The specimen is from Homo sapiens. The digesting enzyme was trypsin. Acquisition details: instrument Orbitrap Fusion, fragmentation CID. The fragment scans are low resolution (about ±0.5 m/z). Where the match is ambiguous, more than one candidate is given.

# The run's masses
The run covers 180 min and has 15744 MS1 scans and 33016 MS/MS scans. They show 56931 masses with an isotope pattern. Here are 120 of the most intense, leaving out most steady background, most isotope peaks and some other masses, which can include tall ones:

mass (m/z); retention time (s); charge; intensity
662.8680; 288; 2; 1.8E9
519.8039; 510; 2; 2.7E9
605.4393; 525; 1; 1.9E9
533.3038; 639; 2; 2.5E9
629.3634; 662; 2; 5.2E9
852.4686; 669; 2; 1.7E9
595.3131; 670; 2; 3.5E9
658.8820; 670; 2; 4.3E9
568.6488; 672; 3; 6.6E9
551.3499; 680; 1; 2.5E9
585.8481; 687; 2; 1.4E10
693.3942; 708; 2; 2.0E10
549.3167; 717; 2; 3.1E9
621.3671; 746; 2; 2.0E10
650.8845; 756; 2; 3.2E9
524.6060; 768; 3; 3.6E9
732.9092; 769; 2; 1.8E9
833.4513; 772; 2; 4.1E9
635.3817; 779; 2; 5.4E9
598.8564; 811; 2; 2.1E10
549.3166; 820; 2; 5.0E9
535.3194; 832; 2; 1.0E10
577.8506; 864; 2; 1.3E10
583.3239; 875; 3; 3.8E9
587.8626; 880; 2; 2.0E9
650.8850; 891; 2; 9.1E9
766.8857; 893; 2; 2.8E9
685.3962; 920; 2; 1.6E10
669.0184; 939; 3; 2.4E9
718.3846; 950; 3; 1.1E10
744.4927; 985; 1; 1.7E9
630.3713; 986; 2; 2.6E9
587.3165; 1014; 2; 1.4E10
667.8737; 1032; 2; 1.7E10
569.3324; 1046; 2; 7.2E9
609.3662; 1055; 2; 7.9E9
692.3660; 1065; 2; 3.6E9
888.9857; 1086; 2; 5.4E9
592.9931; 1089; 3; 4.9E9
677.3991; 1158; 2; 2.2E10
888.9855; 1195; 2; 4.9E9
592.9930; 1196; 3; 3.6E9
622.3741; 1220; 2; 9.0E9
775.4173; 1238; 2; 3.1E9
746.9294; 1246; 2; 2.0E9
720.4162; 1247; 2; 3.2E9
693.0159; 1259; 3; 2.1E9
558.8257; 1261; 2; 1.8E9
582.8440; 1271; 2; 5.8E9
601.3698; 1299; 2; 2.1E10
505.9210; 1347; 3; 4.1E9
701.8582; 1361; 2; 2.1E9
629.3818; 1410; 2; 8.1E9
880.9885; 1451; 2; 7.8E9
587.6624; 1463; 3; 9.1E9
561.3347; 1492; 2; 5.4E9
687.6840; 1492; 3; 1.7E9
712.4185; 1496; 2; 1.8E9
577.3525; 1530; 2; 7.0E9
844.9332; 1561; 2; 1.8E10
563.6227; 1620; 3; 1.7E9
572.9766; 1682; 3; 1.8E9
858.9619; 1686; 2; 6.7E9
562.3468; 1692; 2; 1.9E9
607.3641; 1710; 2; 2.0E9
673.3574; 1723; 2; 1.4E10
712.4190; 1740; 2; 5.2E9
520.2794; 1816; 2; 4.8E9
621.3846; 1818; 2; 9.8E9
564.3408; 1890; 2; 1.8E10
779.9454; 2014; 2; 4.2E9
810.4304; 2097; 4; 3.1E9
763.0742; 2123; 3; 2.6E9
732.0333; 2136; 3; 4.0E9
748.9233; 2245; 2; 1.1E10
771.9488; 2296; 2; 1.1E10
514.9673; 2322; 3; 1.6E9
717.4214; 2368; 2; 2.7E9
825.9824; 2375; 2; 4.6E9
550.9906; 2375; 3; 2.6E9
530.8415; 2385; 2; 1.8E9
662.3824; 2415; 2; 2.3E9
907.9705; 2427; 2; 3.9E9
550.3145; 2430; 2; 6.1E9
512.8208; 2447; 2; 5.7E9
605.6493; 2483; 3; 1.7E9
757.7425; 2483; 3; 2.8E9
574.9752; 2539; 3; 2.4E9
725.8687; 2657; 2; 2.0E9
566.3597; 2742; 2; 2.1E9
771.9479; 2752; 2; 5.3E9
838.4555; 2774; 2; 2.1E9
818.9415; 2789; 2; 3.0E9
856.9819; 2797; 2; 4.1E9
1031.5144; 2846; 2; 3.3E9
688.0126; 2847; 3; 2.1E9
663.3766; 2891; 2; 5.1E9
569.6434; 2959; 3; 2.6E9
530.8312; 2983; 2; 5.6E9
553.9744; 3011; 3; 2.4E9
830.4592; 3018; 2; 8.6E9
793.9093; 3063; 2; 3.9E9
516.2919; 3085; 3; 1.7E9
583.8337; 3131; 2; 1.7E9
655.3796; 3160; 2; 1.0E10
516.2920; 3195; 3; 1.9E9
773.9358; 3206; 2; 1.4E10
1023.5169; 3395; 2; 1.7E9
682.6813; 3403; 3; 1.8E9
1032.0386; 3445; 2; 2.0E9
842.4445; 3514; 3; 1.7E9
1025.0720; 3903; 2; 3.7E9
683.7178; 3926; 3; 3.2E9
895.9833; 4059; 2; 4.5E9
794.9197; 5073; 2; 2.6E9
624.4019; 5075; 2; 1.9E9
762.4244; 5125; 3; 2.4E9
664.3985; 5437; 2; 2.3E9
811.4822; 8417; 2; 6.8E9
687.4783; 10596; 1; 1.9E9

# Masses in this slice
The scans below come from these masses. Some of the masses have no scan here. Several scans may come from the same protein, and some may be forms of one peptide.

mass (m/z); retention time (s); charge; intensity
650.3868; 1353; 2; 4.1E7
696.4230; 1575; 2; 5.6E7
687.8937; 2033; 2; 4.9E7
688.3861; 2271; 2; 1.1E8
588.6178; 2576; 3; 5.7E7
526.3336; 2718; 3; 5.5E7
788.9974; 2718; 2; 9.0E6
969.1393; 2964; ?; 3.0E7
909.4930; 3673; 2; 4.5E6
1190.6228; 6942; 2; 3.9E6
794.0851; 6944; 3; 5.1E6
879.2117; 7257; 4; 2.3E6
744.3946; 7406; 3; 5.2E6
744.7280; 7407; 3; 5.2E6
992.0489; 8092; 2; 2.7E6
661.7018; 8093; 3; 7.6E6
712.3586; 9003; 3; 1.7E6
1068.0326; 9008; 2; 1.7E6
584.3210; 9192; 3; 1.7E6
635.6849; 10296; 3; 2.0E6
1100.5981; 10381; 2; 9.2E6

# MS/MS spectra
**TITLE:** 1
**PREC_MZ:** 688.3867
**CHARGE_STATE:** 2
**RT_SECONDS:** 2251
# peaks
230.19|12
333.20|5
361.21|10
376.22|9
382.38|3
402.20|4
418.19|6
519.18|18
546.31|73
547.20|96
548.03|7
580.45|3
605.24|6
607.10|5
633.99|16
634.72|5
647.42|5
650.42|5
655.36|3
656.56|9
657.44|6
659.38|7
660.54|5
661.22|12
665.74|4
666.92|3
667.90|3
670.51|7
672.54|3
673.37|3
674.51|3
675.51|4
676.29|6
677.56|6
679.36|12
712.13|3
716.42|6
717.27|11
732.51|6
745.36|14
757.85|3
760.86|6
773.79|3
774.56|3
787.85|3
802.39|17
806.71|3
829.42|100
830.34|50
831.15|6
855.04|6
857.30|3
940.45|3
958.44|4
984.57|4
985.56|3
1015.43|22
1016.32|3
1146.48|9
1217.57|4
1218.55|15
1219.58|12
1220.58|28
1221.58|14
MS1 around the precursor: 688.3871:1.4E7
Proposed peptide: (tmt)-MGQ(deam)EPGVAK(tmt) [98%]
Annotation: y6 829.42, b3 547.20, y3 546.31, y8 1015.43, a3 519.18, a6 802.39, a5 745.36, precursor-18^2 679.36, b1 361.21, y1 376.22, b3 isotope 548.03, b2 418.19, b4 676.29, a1 333.20, y7 958.44, y8 isotope 1016.32, y7-18 940.45

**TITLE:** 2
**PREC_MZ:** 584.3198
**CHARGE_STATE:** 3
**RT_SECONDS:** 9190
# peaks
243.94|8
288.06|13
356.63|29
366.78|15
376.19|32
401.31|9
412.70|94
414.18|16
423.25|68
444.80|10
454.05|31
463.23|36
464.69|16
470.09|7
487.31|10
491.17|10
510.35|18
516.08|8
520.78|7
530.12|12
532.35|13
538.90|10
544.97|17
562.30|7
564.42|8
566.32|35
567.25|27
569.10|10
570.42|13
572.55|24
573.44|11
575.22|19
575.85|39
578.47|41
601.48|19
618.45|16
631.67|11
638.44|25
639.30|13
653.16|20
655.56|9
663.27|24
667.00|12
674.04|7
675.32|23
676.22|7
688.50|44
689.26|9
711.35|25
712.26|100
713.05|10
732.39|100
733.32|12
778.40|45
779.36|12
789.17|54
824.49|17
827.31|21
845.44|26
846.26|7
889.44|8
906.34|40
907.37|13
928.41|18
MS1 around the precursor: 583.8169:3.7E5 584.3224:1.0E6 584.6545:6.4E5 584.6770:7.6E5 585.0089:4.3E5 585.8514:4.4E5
Proposed peptide: (tmt)-ASSSLGLQDFDLLR [99%]
Annotation: b6 or b12^2 732.39, b7^2 423.25, b13^2 789.17, y6 778.40, precursor-18^3 578.47, y7 906.34, y7^2 454.05, b7 845.44, y5 663.27, b5 675.32, y8^2 510.35, b9^2 544.97, b10^2 618.45, y2 288.06, y7 isotope 907.37, y6 isotope 779.36, y9^2 538.90, b8^2 487.31, y3 401.31, b7 isotope 846.26, b5 isotope 676.22, b4 562.30

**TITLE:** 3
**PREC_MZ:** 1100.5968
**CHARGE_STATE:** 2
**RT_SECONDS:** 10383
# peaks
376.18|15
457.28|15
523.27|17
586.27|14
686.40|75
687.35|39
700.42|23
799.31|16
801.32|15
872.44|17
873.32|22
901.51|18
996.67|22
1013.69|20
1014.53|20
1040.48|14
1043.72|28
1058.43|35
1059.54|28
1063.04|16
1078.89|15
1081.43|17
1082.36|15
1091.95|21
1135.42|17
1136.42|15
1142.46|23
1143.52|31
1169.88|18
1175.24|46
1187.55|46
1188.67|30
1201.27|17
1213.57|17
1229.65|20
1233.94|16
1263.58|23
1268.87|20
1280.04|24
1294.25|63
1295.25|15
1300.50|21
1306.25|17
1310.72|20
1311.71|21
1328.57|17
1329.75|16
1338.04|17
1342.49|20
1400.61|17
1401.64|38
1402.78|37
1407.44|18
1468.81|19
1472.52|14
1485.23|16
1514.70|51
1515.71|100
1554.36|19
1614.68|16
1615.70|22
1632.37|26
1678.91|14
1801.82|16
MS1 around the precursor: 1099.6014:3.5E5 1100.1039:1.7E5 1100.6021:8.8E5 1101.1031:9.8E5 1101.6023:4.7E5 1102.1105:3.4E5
Proposed peptide: (tmt)-GLGENVTIESVADYFK(tmt) [99%]
Annotation: y3 686.40, b13 1514.70, y8 1187.55, y3 isotope 687.35, y10 1401.64, y10 isotope 1402.78, y7 1058.43, y8 isotope 1188.67, y7 isotope 1059.54, b5 700.42, b9 1142.46, y9 1300.50, b11-17 1311.71, b11-18 1310.72, b8 1013.69, b10 1229.65, y2 523.27, y5 or a7 872.44, b11 1328.57, b6 799.31, y12 1614.68, b11 isotope 1329.75, b3 457.28, y4 801.32, y1 376.18, b4 586.27, y7-18 1040.48

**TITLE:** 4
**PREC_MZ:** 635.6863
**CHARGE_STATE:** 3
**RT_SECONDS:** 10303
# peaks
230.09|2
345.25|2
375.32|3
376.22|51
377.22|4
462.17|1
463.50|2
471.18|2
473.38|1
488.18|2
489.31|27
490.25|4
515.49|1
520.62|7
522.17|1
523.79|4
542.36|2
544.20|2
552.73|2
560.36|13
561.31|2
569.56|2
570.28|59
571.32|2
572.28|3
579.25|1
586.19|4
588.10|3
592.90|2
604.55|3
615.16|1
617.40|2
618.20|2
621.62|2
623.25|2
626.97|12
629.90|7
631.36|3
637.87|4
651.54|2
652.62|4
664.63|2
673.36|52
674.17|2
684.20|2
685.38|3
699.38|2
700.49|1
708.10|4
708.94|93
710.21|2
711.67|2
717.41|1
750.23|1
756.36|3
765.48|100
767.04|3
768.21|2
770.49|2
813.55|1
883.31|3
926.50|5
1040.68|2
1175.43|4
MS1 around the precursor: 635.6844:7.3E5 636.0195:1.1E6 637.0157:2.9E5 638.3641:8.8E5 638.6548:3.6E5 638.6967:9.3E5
Proposed peptide: (tmt)-DFYDIYEVAALK(tmt) [99%]
Annotation: b11^2 765.48, b10^2 708.94, b9^2 673.36, y1 376.22, y2 489.31, y3 560.36, b7 1175.43, y1 isotope 377.22, y2 isotope 490.25, b8^2 637.87, b6^2 523.79, b5 883.31, y4 631.36, b11-18^2 756.36, y3 isotope 561.31

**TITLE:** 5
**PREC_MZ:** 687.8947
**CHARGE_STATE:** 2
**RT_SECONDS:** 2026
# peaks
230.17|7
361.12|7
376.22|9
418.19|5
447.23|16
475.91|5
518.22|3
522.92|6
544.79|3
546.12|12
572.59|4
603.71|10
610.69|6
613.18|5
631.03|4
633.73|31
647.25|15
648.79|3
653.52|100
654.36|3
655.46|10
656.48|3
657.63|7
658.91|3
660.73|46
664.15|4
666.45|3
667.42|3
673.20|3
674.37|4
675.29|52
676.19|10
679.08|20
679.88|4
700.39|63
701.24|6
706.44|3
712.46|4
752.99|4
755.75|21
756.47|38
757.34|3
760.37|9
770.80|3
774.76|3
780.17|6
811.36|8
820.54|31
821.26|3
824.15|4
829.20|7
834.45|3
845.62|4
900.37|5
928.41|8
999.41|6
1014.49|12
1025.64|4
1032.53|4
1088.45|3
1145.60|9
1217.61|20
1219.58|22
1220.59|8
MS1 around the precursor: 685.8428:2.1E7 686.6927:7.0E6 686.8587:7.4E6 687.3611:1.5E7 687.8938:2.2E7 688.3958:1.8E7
Relative to scan 1, this peptide measures about 0.98 Da lighter. The peaks in common include scan 1's b1, b2 and y1.
Proposed peptide: (tmt)-MGQEPGVAK(tmt) [99%]
Annotation: y5 700.39, b4 675.29, precursor-18^2 679.08, y2 447.23, a4 647.25, y8 1014.49, b3 546.12, b4 isotope 676.19, y1 376.22, b7 928.41, b6-18 811.36, b6 829.20, b1 361.12, b8 999.41, y5 isotope 701.24, b2 418.19, a3 518.22

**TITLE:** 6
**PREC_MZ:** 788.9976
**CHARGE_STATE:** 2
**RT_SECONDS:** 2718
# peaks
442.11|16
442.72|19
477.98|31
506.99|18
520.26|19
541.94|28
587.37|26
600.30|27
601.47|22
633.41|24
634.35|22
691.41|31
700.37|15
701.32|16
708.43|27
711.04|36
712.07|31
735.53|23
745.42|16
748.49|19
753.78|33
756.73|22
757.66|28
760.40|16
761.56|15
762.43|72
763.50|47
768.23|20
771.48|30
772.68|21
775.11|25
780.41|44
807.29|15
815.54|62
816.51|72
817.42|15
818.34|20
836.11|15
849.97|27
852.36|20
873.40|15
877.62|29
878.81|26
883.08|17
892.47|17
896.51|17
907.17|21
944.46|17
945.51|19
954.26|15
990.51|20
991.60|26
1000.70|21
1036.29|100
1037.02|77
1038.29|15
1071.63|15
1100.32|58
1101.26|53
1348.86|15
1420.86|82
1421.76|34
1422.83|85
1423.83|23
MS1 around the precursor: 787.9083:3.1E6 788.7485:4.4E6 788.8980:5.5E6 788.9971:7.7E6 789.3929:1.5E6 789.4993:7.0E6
Proposed peptide: (tmt)-K(tmt)LDELGSK(tmt) [90%]
Annotation: y5 762.43, b3 815.54, precursor-18^2 780.41, y6 877.62, b1 587.37, y4 633.41, y7 990.51, y3 520.26, b4 944.46, y5-17 745.42, b2 700.37

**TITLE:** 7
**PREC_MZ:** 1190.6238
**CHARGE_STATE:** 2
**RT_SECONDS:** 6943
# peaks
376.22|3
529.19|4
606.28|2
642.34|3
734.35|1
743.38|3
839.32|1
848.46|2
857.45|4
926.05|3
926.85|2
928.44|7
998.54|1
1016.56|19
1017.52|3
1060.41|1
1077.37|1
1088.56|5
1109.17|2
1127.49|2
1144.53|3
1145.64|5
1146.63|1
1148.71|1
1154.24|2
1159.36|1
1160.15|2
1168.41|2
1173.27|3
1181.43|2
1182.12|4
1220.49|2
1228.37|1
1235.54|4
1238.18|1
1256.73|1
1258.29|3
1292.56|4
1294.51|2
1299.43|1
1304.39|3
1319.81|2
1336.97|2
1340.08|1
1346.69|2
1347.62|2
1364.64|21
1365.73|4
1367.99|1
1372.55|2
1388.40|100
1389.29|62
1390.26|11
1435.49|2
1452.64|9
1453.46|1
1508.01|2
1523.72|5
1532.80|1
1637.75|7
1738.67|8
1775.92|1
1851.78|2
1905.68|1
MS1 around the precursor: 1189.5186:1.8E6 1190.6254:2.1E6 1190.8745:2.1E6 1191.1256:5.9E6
Proposed peptide: (tmt)-VAEITNAC(cam)FEPANQMVK(tmt) [99%]
Annotation: b10 1364.64, y7 1016.56, y10 1452.64, y13 1738.67, y12 1637.75, b7 928.44, y11 1523.72, y8 1145.64, b8 1088.56, b9 1235.54, b3 529.19, y9 1292.56, b6 857.45, b10 isotope 1365.73, b5 743.38, b4 642.34, y7 isotope 1017.52, y1 376.22, y5 848.46, y8-18 1127.49, y10 isotope 1453.46, y4 734.35, y8 isotope 1146.63

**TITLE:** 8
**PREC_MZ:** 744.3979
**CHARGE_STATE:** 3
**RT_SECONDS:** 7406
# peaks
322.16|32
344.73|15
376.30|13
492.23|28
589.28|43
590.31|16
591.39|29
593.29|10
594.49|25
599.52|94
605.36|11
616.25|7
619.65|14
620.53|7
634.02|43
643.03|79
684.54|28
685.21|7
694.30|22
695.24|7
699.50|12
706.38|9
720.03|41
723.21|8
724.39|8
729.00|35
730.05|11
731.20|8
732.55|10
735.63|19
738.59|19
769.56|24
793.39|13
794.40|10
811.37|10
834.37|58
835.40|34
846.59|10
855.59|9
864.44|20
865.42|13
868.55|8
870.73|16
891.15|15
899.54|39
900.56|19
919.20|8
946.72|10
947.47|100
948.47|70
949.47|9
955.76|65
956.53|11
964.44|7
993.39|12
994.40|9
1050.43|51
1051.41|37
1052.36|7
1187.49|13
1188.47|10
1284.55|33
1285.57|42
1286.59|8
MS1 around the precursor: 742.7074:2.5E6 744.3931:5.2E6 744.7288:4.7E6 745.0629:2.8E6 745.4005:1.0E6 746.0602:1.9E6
Proposed peptide: (tmt)-FDLTQIPHGEAVTAAEFR [90%]
Annotation: b6 947.47, y12^2 643.03, b6 isotope 948.47, b16^2 955.76, b5 834.37, y10 1050.43, b11^2 720.03, y10 isotope 1051.41, b5 isotope 835.40, y12 1284.55, y2 322.16, b8^2 591.39, b10^2 684.54, b2 492.23, y11^2 594.49, b12^2 769.56, y6 694.30, y8 864.44, precursor-18^3 738.59, y16^2 870.73, b15^2 891.15, y7 793.39, y8 isotope 865.42, y11 1187.49, y13^2 699.50, y9 993.39, b3 605.36, b14-18^2 846.59, y11 isotope 1188.47, b13-17^2 or b13-18^2 811.37, y5 593.29, y9 isotope 994.40, b14^2 855.59, b4 706.38, y6 isotope 695.24

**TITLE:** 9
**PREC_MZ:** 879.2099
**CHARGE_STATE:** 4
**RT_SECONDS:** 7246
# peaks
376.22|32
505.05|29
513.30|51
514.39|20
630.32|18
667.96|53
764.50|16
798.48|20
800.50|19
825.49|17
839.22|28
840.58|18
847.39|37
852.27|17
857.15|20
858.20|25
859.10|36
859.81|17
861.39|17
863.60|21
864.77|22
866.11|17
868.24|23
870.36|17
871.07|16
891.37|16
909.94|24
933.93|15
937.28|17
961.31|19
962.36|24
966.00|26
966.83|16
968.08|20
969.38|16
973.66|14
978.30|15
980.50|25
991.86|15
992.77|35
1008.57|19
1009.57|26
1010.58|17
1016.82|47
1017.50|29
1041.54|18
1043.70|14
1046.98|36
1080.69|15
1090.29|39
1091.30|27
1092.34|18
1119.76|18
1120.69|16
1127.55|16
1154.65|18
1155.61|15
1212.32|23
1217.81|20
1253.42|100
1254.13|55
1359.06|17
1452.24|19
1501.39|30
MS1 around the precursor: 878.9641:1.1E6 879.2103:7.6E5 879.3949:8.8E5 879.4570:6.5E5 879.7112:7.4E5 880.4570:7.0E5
Proposed peptide: none found

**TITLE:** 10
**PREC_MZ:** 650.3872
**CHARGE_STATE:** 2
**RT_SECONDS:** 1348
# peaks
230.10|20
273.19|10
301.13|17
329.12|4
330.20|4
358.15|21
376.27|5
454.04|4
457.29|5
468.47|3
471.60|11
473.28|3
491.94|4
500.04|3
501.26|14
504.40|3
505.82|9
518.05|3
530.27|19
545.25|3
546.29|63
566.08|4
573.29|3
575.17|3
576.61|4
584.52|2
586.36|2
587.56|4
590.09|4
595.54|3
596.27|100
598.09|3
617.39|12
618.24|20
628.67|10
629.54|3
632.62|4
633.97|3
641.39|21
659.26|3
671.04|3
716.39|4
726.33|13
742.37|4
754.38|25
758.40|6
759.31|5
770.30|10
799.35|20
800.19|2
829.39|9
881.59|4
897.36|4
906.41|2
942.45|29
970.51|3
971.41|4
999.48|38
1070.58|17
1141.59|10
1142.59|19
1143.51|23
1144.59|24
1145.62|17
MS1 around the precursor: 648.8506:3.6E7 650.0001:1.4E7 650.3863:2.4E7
Proposed peptide: (tmt)-AGP(ox)P(ox)GLP(ox)GK(tmt) [75%]
Annotation: y3 546.29, y8 999.48, y7 942.45, b6 754.38, b2 358.15, b1 301.13, a6 726.33, a1 273.19, y6 829.39, y1 376.27, y5 716.39, b8-18 906.41

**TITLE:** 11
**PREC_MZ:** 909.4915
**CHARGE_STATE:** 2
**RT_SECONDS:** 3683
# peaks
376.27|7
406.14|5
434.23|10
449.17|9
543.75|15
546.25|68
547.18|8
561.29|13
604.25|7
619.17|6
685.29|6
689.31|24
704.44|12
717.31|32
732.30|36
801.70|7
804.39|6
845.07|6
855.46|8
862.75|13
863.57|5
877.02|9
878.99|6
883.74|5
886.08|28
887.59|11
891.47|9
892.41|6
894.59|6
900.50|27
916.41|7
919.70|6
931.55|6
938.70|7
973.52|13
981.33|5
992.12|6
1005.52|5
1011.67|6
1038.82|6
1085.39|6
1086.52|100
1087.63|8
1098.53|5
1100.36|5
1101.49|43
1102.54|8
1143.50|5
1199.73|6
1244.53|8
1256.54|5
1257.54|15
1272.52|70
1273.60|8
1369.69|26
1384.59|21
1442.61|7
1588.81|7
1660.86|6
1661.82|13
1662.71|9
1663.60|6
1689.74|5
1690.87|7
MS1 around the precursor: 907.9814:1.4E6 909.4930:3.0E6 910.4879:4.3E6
Proposed peptide: not identified

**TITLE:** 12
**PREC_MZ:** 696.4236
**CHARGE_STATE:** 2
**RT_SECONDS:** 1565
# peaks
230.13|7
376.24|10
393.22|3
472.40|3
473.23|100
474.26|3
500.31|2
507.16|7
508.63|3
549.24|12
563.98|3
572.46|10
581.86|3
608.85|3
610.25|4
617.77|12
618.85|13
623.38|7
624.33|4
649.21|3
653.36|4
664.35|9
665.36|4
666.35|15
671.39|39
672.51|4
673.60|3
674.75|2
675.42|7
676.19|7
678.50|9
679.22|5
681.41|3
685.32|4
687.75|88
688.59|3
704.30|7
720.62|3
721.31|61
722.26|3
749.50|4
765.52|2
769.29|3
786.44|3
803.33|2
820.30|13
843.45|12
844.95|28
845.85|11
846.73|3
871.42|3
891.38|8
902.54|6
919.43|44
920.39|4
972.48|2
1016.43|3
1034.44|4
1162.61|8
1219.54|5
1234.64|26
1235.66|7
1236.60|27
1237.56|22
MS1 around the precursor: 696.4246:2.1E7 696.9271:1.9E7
Proposed peptide: (tmt)-YRGDVVPK(tmt) [99%]
Annotation: y2 473.23, precursor-18^2 687.75, b4 721.31, b6 919.43, y4 671.39, b5 820.30, b2 549.24, y6 843.45, y3 572.46, y1 376.24, a6 891.38, b4-17 704.30, b6 isotope 920.39, y4 isotope 672.51, y4-18 653.36, b4 isotope 722.26, y2 isotope 474.26, b7 1016.43, b1 393.22, y5 786.44, b5-17 803.33

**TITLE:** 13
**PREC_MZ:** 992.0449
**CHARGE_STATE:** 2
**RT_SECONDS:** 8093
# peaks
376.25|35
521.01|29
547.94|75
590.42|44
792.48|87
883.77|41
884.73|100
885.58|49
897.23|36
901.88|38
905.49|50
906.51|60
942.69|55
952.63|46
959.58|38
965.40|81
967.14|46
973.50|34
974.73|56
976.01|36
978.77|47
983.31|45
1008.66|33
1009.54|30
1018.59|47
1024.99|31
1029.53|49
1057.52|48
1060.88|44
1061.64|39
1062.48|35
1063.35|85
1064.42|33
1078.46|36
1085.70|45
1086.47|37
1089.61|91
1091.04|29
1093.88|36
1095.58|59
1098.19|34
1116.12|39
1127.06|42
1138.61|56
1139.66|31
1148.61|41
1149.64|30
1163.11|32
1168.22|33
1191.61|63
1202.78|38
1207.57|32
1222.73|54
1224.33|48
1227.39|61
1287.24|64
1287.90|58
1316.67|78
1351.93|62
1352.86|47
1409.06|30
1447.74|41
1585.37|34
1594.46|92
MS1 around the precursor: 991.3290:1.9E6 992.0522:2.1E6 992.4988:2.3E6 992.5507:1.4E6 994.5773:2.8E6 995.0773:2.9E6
Proposed peptide: NGGLGHMNIALLSDLTK(tmt) [99%]
Annotation: y8 1089.61, y5 792.48, b10 965.40, y10 1316.67, b12 1191.61, y15^2 906.51, y6 905.49, y7 1018.59, precursor-18^2 983.31, y3 590.42, y11 1447.74, y9 1202.78, b11 1078.46, y1 376.25

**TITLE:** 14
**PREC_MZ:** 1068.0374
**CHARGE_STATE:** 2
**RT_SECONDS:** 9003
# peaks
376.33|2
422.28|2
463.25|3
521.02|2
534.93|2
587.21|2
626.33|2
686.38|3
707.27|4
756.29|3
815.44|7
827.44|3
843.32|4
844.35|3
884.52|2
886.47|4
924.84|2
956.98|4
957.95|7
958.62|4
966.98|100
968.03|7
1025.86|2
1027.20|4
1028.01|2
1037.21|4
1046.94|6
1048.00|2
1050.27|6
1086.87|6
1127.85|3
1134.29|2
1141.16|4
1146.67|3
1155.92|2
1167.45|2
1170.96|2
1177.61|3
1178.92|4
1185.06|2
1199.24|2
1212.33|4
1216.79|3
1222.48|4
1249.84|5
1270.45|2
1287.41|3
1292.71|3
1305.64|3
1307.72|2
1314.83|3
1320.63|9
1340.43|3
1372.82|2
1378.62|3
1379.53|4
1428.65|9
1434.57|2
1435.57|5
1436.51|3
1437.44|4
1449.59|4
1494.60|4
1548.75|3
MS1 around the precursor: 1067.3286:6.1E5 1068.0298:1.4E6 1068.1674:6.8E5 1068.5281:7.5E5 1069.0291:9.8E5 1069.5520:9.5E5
Proposed peptide: TTPPMLDSDGSFFLYSK(tmt) [99%]
Annotation: y15^2 966.98, y5 886.47, b8 843.32, y11 1494.60, y8 1177.61, b7 756.29, b13-18 1378.62, y9 1292.71, y2 463.25, y1 376.33, y3 626.33

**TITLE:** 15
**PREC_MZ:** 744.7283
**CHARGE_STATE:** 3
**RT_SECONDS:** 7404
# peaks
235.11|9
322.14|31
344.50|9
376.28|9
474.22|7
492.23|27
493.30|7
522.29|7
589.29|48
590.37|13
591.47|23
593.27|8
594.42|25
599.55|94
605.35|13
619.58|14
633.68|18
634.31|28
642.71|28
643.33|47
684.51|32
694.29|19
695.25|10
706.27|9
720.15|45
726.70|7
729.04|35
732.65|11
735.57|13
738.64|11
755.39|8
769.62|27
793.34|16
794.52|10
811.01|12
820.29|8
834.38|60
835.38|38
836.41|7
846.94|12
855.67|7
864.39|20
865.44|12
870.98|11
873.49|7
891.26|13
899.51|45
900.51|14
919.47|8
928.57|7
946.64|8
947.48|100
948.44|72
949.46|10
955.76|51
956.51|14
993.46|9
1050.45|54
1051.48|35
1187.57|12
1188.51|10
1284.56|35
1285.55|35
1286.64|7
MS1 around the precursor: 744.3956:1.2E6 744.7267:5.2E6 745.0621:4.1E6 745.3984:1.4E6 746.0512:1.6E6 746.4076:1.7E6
Proposed peptide: (tmt)-FDLTQIPHGEAVTAAEFR selected as M+1 [99%]
Annotation: b6 947.48, b6 isotope 948.44, b5 834.38, y10 1050.45, b16^2 955.76, b11^2 720.15, b5 isotope 835.38, y12 isotope 1285.55, y12 1284.56, y10 isotope 1051.48, b10^2 684.51, y2 322.14, y12^2 642.71, b2 492.23, b12^2 769.62, y11^2 594.42, b8^2 591.47, y8 864.39, y6 694.29, y7 793.34, b15^2 891.26, b3 605.35, y11 1187.57, b14-17^2 or b14-18^2 846.94, y8 isotope 865.44, b13-18^2 811.01, precursor-18^3 738.64, y6 isotope 695.25, y7 isotope 794.52, y11 isotope 1188.51, y9 993.46, b4 706.27, b16-18^2 946.64, y5 593.27, b13^2 820.29, b14^2 855.67, y4 522.29, b2 isotope 493.30

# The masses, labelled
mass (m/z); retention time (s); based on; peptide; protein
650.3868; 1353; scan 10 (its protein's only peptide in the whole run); (tmt)-AGP(ox)P(ox)GLP(ox)GK(tmt) (uncertain); COL8A2, if the peptide is right (rests on one peptide)
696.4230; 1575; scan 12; (tmt)-YRGDVVPK(tmt); TUBA1A (or a close relative)
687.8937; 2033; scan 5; (tmt)-MGQEPGVAK(tmt); CLDN11
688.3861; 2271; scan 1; (tmt)-MGQ(deam)EPGVAK(tmt); CLDN11
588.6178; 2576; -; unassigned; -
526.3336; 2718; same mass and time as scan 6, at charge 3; (tmt)-K(tmt)LDELGSK(tmt); CLDN11
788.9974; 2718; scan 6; (tmt)-K(tmt)LDELGSK(tmt); CLDN11
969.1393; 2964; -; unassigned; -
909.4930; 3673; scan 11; unassigned; -
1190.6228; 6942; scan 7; (tmt)-VAEITNAC(cam)FEPANQMVK(tmt); TUBA1A (or a close relative)
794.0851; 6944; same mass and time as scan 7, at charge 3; (tmt)-VAEITNAC(cam)FEPANQMVK(tmt); TUBA1A (or a close relative)
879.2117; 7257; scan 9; unassigned; -
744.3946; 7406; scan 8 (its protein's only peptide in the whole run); (tmt)-FDLTQIPHGEAVTAAEFR; BMP5 (rests on one peptide)
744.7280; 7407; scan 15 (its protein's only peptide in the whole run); (tmt)-FDLTQIPHGEAVTAAEFR selected as M+1; BMP5 (rests on one peptide)
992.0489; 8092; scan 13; NGGLGHMNIALLSDLTK(tmt); PRDX3
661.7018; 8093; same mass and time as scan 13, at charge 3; NGGLGHMNIALLSDLTK(tmt); PRDX3
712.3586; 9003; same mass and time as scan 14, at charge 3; TTPPMLDSDGSFFLYSK(tmt); IGHG2 (or a close relative)
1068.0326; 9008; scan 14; TTPPMLDSDGSFFLYSK(tmt); IGHG2 (or a close relative)
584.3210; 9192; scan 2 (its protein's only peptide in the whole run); (tmt)-ASSSLGLQDFDLLR; PRKCI (rests on one peptide)
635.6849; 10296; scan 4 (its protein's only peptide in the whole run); (tmt)-DFYDIYEVAALK(tmt); TPCN1 (rests on one peptide)
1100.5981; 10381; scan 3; (tmt)-GLGENVTIESVADYFK(tmt); FUS

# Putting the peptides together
- Scans 1, 5 and 6: 2 peptides of Claudin-11 (CLDN11, O75508). These scans cover residues 43-50 and 108-116 of its 207 residues.
- Scans 7 and 12: 2 peptides of Tubulin alpha-1A chain (TUBA1A, Q71U36). These scans cover residues 288-304 and 319-326 of its 451 residues. Each could also come from a close relative.